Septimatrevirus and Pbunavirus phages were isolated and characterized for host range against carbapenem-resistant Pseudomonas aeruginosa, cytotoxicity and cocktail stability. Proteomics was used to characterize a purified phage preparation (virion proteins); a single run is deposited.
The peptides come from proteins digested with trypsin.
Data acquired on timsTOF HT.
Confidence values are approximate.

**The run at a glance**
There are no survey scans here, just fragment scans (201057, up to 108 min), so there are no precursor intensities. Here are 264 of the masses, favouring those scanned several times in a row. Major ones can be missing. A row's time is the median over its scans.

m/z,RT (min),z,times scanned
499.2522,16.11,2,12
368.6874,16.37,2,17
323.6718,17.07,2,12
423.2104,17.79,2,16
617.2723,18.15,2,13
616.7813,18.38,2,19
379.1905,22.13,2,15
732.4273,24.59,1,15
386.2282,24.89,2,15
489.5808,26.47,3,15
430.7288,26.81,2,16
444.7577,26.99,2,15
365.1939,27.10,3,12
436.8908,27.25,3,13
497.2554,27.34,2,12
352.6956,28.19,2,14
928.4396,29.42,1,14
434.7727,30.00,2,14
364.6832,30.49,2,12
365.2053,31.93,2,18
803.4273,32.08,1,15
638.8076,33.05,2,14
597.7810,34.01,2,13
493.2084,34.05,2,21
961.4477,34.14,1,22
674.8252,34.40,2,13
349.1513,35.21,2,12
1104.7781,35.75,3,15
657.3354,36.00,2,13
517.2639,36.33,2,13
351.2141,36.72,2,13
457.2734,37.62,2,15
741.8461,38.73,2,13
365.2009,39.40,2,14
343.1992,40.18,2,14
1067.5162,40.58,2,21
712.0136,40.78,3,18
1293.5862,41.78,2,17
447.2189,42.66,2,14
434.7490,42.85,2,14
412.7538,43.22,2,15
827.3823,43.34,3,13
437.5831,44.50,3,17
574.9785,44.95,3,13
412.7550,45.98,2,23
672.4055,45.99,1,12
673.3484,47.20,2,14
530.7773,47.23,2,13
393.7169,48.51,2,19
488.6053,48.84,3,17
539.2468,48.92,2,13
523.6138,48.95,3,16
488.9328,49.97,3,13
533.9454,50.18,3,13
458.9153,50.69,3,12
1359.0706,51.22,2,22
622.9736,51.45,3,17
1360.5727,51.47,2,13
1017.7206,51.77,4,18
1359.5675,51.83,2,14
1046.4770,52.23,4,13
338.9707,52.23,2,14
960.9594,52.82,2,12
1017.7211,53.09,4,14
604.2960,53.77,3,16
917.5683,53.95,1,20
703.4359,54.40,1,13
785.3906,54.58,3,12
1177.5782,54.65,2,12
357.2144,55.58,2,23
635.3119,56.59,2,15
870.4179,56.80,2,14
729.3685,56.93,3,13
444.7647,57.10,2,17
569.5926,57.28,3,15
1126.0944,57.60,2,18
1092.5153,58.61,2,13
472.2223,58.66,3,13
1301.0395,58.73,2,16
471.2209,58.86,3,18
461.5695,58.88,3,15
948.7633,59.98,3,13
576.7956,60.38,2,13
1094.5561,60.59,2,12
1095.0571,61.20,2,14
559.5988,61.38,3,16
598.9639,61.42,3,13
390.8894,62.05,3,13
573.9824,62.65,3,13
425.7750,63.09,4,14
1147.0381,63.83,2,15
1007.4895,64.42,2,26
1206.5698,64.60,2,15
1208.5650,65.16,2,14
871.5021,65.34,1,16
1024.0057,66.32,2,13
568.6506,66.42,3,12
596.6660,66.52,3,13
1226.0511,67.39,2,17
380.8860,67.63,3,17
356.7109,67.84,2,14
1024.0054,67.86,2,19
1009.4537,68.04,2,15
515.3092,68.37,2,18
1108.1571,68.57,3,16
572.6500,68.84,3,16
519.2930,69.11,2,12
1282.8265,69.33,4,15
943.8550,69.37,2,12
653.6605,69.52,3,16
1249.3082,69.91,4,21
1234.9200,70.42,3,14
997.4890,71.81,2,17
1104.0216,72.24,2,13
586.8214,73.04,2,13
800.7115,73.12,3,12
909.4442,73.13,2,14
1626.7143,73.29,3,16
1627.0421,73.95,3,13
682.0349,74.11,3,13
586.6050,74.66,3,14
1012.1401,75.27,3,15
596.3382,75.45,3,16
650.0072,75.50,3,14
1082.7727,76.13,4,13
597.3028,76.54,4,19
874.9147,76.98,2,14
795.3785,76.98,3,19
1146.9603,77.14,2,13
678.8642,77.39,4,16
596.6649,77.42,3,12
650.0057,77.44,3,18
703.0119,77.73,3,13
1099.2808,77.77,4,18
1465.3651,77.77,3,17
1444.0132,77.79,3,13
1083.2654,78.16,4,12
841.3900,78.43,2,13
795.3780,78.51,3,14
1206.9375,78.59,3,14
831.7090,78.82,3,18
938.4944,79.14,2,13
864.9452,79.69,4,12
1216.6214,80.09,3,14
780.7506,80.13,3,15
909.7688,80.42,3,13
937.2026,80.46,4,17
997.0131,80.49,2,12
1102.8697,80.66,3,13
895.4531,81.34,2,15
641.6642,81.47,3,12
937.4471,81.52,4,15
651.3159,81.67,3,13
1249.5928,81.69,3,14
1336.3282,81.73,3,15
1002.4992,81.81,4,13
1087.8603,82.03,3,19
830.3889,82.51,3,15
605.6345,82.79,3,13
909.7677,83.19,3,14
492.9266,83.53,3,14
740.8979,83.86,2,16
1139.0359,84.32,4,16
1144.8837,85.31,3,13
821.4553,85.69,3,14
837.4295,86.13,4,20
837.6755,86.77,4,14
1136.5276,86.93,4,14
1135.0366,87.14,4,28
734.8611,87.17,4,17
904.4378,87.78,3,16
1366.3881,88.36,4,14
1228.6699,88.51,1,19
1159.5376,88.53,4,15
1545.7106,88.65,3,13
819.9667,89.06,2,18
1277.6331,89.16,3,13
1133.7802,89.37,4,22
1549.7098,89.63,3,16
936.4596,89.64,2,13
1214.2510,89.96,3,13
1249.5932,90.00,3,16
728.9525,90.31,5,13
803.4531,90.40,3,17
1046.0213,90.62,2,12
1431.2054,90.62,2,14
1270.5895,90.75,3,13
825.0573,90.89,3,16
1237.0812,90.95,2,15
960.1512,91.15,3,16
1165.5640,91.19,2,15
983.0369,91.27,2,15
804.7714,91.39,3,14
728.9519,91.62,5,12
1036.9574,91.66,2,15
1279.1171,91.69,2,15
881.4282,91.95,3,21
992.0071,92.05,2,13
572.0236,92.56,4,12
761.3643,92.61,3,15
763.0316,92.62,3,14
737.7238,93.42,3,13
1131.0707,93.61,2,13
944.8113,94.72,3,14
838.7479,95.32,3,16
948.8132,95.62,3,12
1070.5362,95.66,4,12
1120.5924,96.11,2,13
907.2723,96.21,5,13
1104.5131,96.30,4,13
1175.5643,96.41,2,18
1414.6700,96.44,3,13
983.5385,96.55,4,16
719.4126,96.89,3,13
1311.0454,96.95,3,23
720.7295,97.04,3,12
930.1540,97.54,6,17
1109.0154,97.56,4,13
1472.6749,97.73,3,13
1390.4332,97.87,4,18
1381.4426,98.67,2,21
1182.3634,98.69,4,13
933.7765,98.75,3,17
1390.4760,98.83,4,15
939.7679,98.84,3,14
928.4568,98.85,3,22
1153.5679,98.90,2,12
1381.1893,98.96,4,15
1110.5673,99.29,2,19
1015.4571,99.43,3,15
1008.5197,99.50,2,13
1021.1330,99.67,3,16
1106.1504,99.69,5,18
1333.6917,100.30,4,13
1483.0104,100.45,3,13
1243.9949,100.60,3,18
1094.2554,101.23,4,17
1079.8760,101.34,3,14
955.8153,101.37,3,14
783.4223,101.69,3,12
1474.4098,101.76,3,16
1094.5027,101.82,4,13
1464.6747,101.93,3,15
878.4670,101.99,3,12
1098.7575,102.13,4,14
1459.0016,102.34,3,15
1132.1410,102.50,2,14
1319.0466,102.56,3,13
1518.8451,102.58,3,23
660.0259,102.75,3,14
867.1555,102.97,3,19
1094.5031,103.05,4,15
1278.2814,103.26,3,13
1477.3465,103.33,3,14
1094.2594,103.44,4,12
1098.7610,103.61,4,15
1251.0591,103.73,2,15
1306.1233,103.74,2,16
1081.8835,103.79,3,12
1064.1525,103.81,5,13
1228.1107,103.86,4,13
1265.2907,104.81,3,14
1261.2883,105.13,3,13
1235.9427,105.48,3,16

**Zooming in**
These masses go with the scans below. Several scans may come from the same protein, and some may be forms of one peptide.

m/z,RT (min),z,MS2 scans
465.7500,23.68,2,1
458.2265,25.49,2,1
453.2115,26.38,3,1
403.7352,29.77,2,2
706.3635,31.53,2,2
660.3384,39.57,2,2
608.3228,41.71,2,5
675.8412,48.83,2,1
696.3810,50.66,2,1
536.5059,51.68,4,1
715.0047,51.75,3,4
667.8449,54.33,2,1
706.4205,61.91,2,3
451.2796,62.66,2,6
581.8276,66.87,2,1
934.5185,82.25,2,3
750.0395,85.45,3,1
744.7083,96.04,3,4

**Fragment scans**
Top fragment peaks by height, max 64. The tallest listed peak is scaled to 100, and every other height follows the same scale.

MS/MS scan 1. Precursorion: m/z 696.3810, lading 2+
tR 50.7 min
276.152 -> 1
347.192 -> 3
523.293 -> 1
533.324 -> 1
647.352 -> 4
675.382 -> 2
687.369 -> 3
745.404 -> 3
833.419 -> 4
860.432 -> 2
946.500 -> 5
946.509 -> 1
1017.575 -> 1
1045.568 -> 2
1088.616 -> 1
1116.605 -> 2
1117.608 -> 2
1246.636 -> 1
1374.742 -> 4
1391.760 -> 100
Annotation: {"y2": 276.152, "y3": 347.192, "y7": 745.404, "y8": 860.432, "b5": 647.352, "b7": 833.419, "b8": 946.500, "b9": 1045.568, "b9++": 523.293, "b10": 1116.605, "a9": 1017.575, "a10": 1088.616, "precursor-H2O++": 687.369, "precursor": 1391.760, "b10 M+1": 1117.608}
Peptide call: RLYVN(deam)GELVAEK 99%

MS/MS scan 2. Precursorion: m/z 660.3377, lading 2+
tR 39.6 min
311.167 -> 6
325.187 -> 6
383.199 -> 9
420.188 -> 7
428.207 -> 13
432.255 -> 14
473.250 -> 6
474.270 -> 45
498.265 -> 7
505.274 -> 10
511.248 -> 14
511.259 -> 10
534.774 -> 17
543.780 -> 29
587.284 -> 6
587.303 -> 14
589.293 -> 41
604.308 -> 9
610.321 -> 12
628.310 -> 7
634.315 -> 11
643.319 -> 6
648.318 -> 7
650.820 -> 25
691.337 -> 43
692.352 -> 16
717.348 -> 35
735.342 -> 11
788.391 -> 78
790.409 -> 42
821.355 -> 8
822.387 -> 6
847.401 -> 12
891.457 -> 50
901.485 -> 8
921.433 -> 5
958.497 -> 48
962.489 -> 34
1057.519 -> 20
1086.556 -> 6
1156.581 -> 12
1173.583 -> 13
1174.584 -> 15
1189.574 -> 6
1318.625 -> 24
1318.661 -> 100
Annotation: {"y4": 432.255, "y6": 634.315, "y7": 691.337, "y8": 790.409, "y9": 891.457, "y10": 962.489, "b5": 428.207, "b12": 1057.519, "b6-H2O": 511.248, "b7-H2O": 610.321, "precursor-H2O++": 650.820, "precursor": 1318.661}
Peptide call: VGAEATVGSDGLSR as its M+1 isotope 99%

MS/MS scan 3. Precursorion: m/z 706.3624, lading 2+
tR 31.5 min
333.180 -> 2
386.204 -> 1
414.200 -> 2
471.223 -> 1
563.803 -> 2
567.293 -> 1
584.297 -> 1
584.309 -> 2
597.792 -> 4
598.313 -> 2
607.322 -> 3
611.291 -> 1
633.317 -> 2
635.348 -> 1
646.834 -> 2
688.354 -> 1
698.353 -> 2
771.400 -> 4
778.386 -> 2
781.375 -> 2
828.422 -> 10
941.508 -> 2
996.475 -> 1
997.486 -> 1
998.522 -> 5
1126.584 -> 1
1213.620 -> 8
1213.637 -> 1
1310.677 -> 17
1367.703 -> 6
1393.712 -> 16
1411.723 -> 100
Annotation: {"y3": 333.180, "y7": 771.400, "y7++": 386.204, "y8": 828.422, "y9": 941.508, "y10": 998.522, "y12": 1126.584, "y12++": 563.803, "y13": 1213.620, "y13++": 607.322, "y14": 1310.677, "b5": 414.200, "b6": 471.223, "b7": 584.309, "b9": 778.386, "b13++": 597.792, "b14++": 633.317, "y13-H2O++": 598.313, "y14-H2O++": 646.834, "precursor": 1411.723}
Peptide call: TPSGAGIGHTTVDAK 99%

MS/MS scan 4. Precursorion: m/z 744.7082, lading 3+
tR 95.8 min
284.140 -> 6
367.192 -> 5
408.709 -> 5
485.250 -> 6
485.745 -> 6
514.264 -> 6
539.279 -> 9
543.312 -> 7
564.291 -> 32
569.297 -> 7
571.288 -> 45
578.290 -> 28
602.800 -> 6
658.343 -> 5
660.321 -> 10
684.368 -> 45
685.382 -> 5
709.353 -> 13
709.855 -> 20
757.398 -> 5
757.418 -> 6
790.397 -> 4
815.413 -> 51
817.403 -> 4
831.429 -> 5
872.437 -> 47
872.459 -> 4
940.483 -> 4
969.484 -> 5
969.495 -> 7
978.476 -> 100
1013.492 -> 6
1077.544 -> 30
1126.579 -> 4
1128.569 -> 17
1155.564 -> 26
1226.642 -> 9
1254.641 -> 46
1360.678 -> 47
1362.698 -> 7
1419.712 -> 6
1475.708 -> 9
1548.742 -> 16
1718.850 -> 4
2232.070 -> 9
Annotation: {"y3": 367.192, "y4": 514.264, "y5": 571.288, "y6": 684.368, "y7": 815.413, "y8": 978.476, "y9": 1077.544, "y9++": 539.279, "y11": 1360.678, "y12": 1475.708, "b5": 543.312, "b6": 658.343, "b7": 757.418, "b8": 872.437, "b9": 969.484, "b9++": 485.250, "b10": 1155.564, "b10++": 578.290, "b11": 1254.641, "b12++": 709.353, "b13": 1548.742, "b14++": 831.429, "b15": 1718.850, "a11": 1226.642, "PW internal": 284.140, "PWVYMI internal": 790.397, "b12++ M+1": 709.855}
Peptide call: TKVDVDVDPWVYMIGFGYK 99%

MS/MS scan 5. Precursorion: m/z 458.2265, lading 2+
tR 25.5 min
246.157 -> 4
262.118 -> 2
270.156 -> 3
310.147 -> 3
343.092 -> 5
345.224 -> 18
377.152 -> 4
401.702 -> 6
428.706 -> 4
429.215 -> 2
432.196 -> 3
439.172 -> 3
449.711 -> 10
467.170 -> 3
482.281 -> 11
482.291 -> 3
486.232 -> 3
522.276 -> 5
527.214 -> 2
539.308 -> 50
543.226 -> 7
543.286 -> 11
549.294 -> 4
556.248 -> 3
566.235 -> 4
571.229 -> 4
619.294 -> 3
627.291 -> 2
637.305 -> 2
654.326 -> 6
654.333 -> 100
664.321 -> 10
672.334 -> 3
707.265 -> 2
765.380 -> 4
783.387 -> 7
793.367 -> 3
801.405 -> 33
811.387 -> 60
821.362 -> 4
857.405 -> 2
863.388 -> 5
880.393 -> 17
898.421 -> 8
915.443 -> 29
Annotation: {"y2": 246.157, "y3": 345.224, "y4": 482.281, "y5": 539.308, "y5++": 270.156, "y6": 654.333, "y7": 801.405, "b2": 262.118, "b3": 377.152, "b5": 571.229, "y5-NH3": 522.276, "y6-NH3": 637.305, "y7-H2O": 783.387, "precursor-NH3++": 449.711, "precursor": 915.443}
Peptide call: NFDGHVAR 99%

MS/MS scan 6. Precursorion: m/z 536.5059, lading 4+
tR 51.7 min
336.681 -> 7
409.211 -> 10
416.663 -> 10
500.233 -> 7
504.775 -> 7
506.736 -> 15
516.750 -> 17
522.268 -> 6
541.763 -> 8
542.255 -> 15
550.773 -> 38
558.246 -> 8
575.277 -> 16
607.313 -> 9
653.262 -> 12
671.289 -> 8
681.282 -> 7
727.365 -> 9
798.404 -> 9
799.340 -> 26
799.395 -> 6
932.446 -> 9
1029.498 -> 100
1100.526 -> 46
Annotation: {"y5": 575.277, "y7++": 409.211, "y8": 932.446, "y9": 1029.498, "y10": 1100.526, "y10++": 550.773, "y11++": 607.313, "b6": 671.289, "b7": 799.340, "y5-NH3": 558.246, "y7-H2O": 799.395, "y9-NH3++": 506.736, "y10-H2O++": 541.763, "y10-NH3++": 542.255, "b6-H2O": 653.262}
Peptide call: DGVHFDQMIAPDNKDGQQK 90%

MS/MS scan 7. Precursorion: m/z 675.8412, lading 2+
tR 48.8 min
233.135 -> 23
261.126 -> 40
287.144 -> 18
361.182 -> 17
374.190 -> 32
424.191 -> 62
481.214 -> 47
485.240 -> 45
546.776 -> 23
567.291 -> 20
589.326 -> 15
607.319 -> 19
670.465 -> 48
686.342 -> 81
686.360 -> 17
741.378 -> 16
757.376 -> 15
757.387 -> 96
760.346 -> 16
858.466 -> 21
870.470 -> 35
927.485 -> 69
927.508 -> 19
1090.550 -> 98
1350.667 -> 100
Annotation: {"y7": 686.342, "y8": 757.387, "y9": 870.470, "y10": 927.485, "y11": 1090.550, "b2": 261.126, "b3": 424.191, "b4": 481.214, "a2": 233.135, "precursor": 1350.667}
Peptide call: M(ox)LYGLAAQGDAPK 90%

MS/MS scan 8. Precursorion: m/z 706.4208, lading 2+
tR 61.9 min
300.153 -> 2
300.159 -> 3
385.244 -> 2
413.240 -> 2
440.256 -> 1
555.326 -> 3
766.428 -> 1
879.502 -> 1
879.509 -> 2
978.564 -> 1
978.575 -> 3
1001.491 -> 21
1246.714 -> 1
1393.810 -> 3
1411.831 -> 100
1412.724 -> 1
Annotation: {"b5": 555.326, "b7": 766.428, "b8": 879.502, "b8++": 440.256, "b9": 978.575, "precursor": 1411.831}
Peptide call: RADLVPNLVSTVK 90%

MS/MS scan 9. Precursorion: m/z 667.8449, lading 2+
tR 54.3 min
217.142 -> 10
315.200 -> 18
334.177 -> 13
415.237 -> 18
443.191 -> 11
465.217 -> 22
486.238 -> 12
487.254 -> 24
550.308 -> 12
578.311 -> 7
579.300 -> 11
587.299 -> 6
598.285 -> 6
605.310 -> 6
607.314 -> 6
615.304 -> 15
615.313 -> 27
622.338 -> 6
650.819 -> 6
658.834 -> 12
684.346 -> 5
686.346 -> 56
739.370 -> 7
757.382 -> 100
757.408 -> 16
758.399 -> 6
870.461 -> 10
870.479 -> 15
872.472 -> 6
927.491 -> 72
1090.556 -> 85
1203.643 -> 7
Relative to scan 7, this peptide measures about 15.99 Da lighter. Recurring here: that scan's y7, y8, y9, y10 and y11. Shifted by that mass: scan 7's b4 to 465.217.
Annotation: {"y3": 315.200, "y5": 487.254, "y6": 615.313, "y7": 686.346, "y8": 757.382, "y9": 870.461, "y10": 927.491, "y11": 1090.556, "y12": 1203.643, "b4": 465.217, "b5": 578.311, "y6-NH3": 598.285, "y8-H2O": 739.370, "a5": 550.308, "precursor-H2O++": 658.834, "LYG internal": 334.177}
Peptide call: MLYGLAAQGDAPK 99%

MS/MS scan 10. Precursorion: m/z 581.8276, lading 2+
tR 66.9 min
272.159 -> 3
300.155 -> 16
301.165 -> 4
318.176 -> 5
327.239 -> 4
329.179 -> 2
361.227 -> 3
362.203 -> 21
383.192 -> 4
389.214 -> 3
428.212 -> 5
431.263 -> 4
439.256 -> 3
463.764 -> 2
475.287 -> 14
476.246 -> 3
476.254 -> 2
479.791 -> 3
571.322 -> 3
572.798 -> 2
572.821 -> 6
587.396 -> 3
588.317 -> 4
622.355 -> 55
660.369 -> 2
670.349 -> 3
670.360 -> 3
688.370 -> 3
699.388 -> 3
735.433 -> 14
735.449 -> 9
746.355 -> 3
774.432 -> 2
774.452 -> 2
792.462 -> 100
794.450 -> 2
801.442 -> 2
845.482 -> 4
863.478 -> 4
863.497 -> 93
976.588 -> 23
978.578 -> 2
Annotation: {"y3": 362.203, "y4": 475.287, "y5": 622.355, "y6": 735.433, "y7": 792.462, "y8": 863.497, "y9": 976.588, "b3": 300.155, "b5": 428.212, "b7": 688.370, "b8": 801.442, "y7-H2O": 774.452, "y8-H2O": 845.482, "y9-H2O++": 479.791, "b7-H2O": 670.360, "a3": 272.159, "a7": 660.369, "precursor-H2O++": 572.821, "ISQ internal": 329.179, "GIFI internal": 431.263, "FISQ internal": 476.246}
Peptide call: GELAGIFISQK 99%

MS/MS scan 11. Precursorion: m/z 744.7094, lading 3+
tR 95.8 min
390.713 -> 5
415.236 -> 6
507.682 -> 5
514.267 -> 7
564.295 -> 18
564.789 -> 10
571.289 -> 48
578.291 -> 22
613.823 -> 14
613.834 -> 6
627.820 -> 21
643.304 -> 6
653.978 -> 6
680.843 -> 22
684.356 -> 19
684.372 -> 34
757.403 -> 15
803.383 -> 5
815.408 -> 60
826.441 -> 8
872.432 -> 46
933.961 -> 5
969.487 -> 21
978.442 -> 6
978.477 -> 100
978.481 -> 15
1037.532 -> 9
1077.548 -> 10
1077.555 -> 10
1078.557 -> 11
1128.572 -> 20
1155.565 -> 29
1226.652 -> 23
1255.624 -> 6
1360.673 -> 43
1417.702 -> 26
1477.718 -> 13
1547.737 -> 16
The same precursor as scan 4 and at about the same time. Shared peaks include that scan's b10++, y4, y5, y6, y7, y8, y9 and y11.
Annotation: {"y4": 514.267, "y5": 571.289, "y6": 684.372, "y7": 815.408, "y8": 978.477, "y9": 1077.548, "y11": 1360.673, "y11++": 680.843, "b7": 757.403, "b8": 872.432, "b9": 969.487, "b10": 1155.565, "b10++": 578.291, "b11++": 627.820, "b12": 1417.702, "y9 M+1": 1078.557}
Peptide call: TKVDVDVDPWVYMIGFGYK 99%

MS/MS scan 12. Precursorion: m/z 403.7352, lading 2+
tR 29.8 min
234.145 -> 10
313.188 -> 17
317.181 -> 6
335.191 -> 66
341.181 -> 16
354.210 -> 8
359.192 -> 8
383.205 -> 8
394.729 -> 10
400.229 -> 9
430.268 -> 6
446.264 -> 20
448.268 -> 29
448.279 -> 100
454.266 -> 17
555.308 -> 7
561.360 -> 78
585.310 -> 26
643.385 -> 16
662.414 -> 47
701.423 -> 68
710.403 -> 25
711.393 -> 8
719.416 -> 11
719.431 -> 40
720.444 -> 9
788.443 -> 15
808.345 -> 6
Annotation: {"y2": 234.145, "y3": 335.191, "y4": 448.279, "y5": 561.360, "y6": 662.414, "y7": 719.431, "b4": 359.192, "y3-H2O": 317.181, "y4-H2O": 430.268, "y7-H2O": 701.423, "b4-H2O": 341.181, "b5-H2O": 454.266, "b6-H2O": 555.308, "precursor-H2O++": 394.729}
Peptide call: SGTLITSK 99%

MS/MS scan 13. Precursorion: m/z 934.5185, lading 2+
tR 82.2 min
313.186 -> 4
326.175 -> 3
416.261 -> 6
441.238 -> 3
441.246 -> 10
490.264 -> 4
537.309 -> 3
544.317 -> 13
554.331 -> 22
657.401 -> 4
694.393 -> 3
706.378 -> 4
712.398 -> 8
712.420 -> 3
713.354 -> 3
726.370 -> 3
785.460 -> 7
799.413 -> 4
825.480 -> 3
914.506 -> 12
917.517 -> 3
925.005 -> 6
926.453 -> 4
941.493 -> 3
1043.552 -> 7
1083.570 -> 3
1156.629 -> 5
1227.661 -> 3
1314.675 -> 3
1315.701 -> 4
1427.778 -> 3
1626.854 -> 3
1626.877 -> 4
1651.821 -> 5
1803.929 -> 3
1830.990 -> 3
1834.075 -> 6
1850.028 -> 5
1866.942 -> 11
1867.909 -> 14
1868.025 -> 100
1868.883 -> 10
Annotation: {"y3": 416.261, "y4": 544.317, "y5": 657.401, "y6": 785.460, "y7": 914.506, "y8": 1043.552, "y9": 1156.629, "y10": 1227.661, "y12": 1427.778, "y14": 1626.877, "b3": 313.186, "b4": 441.246, "b5": 554.331, "b7": 712.398, "b8": 825.480, "b10": 1083.570, "b5-NH3": 537.309, "b7-H2O": 694.393, "precursor": 1868.025}
Peptide call: IQAQISALEEQLQQIR 99%
From: Keratin, type I cytoskeletal 10 (KRT10, P13645, Homo sapiens) (or a close relative), a common contaminant

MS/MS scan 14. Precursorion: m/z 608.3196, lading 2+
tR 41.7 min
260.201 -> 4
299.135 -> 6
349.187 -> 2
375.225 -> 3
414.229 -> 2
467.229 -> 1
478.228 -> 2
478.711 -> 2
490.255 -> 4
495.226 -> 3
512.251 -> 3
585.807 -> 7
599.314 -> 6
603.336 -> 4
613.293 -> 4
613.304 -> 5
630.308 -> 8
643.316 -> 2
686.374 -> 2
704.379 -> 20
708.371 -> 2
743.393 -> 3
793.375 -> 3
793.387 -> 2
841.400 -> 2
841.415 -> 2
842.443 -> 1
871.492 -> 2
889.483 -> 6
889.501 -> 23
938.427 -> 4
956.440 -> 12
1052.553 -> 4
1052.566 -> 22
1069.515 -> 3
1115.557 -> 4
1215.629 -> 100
Annotation: {"y2": 260.201, "y3": 375.225, "y4": 490.255, "y5": 603.336, "y6": 704.379, "y7": 889.501, "y8": 1052.566, "b3": 512.251, "b4": 613.293, "b6": 841.415, "b7": 956.440, "b8": 1069.515, "y6-H2O": 686.374, "y7-H2O": 871.492, "b3-NH3": 495.226, "b5-H2O": 708.371, "b7-H2O": 938.427, "a2": 299.135, "precursor-H2O++": 599.314, "precursor": 1215.629, "YK(cam) internal": 349.187}
Peptide call: YYK(cam)TIDDLK 90%
From: Keratin, type I cytoskeletal 10 (KRT10, P13645, Homo sapiens) (or a close relative), a common contaminant

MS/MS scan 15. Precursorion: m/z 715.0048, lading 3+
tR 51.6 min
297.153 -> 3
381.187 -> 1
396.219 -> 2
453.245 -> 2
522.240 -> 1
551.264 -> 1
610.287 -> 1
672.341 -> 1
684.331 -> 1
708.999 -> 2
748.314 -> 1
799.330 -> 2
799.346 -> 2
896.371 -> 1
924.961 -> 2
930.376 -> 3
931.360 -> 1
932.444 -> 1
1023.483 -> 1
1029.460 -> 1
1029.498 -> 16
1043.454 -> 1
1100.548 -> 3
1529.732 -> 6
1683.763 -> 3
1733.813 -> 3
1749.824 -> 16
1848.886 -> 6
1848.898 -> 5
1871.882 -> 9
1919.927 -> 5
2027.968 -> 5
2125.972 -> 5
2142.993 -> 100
The same neutral mass as scan 6, in a different charge state and at about the same time. Recurring here: that scan's b7, y8, y9 and y10.
Annotation: {"y8": 932.444, "y9": 1029.498, "y10": 1100.548, "y16": 1871.882, "y18": 2027.968, "b7": 799.330, "b8": 930.376, "b9": 1043.454, "b9++": 522.240, "b15": 1683.763, "precursor-H2O+++": 708.999, "precursor": 2142.993}
Peptide call: DGVHFDQMIAPDNKDGQQK 90%

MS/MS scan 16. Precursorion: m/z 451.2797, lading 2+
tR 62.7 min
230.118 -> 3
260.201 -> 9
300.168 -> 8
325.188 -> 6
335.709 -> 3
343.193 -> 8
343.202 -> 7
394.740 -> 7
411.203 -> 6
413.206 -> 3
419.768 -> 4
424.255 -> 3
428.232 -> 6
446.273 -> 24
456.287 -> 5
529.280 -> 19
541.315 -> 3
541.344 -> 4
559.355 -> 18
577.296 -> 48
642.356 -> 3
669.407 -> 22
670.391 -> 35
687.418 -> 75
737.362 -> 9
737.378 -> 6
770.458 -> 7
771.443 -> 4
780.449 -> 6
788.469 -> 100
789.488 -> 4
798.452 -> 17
Annotation: {"y2": 260.201, "y3": 446.273, "y4": 559.355, "y5": 687.418, "y6": 788.469, "y6++": 394.740, "b3": 343.202, "b4": 456.287, "b5": 642.356, "y5-NH3": 670.391, "y6-H2O": 770.458, "y6-NH3": 771.443, "b3-H2O": 325.188, "QLW internal": 428.232, "TQLW internal": 529.280, "QLWL internal": 541.315}
Peptide call: LTQLWLK 98%

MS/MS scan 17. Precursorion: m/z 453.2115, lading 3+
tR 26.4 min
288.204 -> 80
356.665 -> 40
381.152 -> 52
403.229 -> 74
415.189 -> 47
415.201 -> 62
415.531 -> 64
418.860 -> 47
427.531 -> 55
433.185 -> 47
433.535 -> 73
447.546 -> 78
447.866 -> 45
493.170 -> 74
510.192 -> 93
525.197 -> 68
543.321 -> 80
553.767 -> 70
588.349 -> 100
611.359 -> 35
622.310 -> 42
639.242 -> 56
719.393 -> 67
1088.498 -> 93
Annotation: {"y2": 288.204, "y3": 403.229, "y4": 588.349, "y5": 719.393, "y8++": 553.767, "b3": 381.152, "b4": 510.192, "b5": 639.242, "y8-H2O": 1088.498, "b4-NH3": 493.170, "HEEE internal": 525.197}
Peptide call: NHEEEMK(cam)DLR 75%
From: Keratin, type I cytoskeletal 10 (KRT10, P13645, Homo sapiens) (or a close relative), a common contaminant, if the peptide is right

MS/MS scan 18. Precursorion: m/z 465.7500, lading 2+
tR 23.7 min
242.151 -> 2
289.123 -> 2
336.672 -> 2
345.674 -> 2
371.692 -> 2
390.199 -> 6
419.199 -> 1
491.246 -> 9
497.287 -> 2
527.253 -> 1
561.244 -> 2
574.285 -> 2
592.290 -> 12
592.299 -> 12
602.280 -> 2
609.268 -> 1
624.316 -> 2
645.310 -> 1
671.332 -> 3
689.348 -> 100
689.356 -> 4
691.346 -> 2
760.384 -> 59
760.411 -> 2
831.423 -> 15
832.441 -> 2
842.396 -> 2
Annotation: {"y4": 390.199, "y5": 491.246, "y6": 592.290, "y7": 689.348, "y8": 760.384, "y9": 831.423, "b3": 242.151, "y6-H2O": 574.285, "y7-H2O": 671.332, "y8-H2O++": 371.692}
Peptide call: VAAPTTGGEK 99%

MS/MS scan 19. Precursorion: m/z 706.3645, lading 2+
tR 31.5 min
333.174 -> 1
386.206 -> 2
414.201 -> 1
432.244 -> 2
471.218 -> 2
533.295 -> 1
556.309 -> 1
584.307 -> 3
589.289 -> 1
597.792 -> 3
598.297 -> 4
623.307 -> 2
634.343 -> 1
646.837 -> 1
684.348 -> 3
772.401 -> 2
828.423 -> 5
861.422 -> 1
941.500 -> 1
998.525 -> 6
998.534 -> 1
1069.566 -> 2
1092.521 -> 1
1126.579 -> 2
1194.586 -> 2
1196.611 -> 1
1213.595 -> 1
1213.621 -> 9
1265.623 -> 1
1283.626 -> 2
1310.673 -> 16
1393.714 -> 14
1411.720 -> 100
The same precursor as scan 3 and at about the same time. The peaks in common include scan 3's y3, y7++, y8, y9, y10, y12, y13 and y14.
Annotation: {"y3": 333.174, "y4": 432.244, "y5": 533.295, "y6": 634.343, "y7++": 386.206, "y8": 828.423, "y9": 941.500, "y10": 998.525, "y11": 1069.566, "y12": 1126.579, "y13": 1213.621, "y14": 1310.673, "b5": 414.201, "b6": 471.218, "b7": 584.307, "b13": 1194.586, "b13++": 597.792, "b14": 1265.623, "y13-NH3": 1196.611, "y13-H2O++": 598.297, "y14-H2O++": 646.837, "b8-H2O": 623.307, "b10-H2O": 861.422, "a7": 556.309, "precursor": 1411.720}
Peptide call: TPSGAGIGHTTVDAK 99%

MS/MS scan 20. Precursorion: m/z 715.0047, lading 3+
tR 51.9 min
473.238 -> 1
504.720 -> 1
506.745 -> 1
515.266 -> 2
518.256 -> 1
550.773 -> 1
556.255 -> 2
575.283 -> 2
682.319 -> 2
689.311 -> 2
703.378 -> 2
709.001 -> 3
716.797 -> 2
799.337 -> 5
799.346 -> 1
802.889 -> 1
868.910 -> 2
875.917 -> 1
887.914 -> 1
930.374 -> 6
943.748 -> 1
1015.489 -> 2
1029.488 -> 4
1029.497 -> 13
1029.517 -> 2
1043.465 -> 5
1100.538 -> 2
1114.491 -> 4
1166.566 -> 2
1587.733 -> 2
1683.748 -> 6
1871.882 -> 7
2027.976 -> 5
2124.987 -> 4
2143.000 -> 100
The same precursor as scan 15 and at about the same time. The peaks in common include scan 15's b7, b8, b9, b15, y9, y10, y16 and y18.
Annotation: {"y5": 575.283, "y6": 703.378, "y9": 1029.497, "y10": 1100.538, "y10++": 550.773, "y14": 1587.733, "y16": 1871.882, "y18": 2027.976, "b5": 556.255, "b7": 799.337, "b8": 930.374, "b9": 1043.465, "b10": 1114.491, "b15": 1683.748, "y9-NH3++": 506.745, "precursor-H2O+++": 709.001, "precursor": 2143.000}
Peptide call: DGVHFDQMIAPDNKDGQQK 99%

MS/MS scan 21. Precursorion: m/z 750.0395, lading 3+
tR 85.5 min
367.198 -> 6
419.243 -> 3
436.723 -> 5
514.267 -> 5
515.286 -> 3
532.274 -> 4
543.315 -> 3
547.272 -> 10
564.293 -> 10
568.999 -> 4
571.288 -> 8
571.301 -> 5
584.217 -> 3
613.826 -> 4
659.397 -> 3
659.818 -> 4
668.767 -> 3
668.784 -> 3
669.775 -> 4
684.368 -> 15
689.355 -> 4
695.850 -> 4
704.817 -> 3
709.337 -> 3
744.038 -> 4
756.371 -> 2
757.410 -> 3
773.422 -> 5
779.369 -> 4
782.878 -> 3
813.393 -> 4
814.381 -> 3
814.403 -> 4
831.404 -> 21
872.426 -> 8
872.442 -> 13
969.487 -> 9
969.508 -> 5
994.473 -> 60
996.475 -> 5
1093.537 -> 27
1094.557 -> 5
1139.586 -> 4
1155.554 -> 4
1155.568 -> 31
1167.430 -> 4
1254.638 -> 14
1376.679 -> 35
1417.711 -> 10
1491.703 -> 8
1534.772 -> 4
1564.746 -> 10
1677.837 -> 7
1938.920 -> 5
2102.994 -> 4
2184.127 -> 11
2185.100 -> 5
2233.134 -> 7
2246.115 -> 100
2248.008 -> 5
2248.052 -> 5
Compared with scan 11, this peptide measures about 15.99 Da heavier. The peaks in common include scan 11's b7, b8, b9, b10, b12, y4, y5 and y6. Shifted by that mass: scan 11's y7 to 831.404, y8 to 994.473, y9 to 1093.537, y11 to 1376.679.
Annotation: {"y3": 367.198, "y4": 514.267, "y5": 571.288, "y6": 684.368, "y7": 831.404, "y8": 994.473, "y9": 1093.537, "y9++": 547.272, "y11": 1376.679, "y12": 1491.703, "b5": 543.315, "b7": 757.410, "b8": 872.442, "b8++": 436.723, "b9": 969.487, "b10": 1155.568, "b11": 1254.638, "b12": 1417.711, "b13": 1564.746, "b13++": 782.878, "b14": 1677.837, "b17": 1938.920, "y7-NH3": 814.381, "precursor-H2O+++": 744.038}
Peptide call: TKVDVDVDPWVYM(ox)IGFGYK 99%

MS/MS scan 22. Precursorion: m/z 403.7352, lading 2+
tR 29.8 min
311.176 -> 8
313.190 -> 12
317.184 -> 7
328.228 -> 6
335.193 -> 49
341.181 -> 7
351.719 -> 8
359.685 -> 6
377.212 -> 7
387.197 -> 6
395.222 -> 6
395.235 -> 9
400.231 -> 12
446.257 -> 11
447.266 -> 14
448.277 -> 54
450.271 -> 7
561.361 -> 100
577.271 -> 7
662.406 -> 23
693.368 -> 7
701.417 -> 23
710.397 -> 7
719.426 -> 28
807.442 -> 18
Same precursor as scan 12 and at about the same time. Shared peaks include that scan's y3, y4, y5, y6 and y7.
Annotation: {"y3": 335.193, "y4": 448.277, "y5": 561.361, "y6": 662.406, "y7": 719.426, "y3-H2O": 317.184, "y7-H2O": 701.417, "b4-H2O": 341.181, "precursor-NH3++": 395.222}
Peptide call: SGTLITSK 99%

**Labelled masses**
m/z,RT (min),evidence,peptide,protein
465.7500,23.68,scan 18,VAAPTTGGEK,-
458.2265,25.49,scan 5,NFDGHVAR,-
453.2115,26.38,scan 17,NHEEEMK(cam)DLR (uncertain),"KRT10 of Homo sapiens (or a close relative), a contaminant, if the peptide is right"
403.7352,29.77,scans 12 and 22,SGTLITSK,-
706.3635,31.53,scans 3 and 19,TPSGAGIGHTTVDAK,-
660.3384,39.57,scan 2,VGAEATVGSDGLSR as its M+1 isotope,-
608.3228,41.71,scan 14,YYK(cam)TIDDLK,"KRT10 of Homo sapiens (or a close relative), a contaminant"
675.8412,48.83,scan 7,M(ox)LYGLAAQGDAPK,-
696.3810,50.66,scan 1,RLYVN(deam)GELVAEK,-
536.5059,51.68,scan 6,DGVHFDQMIAPDNKDGQQK,-
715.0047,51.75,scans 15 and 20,DGVHFDQMIAPDNKDGQQK,-
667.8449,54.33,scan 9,MLYGLAAQGDAPK,-
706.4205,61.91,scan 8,RADLVPNLVSTVK,-
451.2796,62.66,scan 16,LTQLWLK,-
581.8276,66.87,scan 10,GELAGIFISQK,-
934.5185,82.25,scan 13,IQAQISALEEQLQQIR,"KRT10 of Homo sapiens (or a close relative), a contaminant"
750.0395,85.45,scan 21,TKVDVDVDPWVYM(ox)IGFGYK,-
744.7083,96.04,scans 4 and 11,TKVDVDVDPWVYMIGFGYK,-

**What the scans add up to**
- Scans 13 and 14: 2 peptides of Keratin, type I cytoskeletal 10 (KRT10, P13645, Homo sapiens), a common contaminant. These scans cover residues 199-207 and 407-422 of its 584 residues. Scan 17 may belong here too.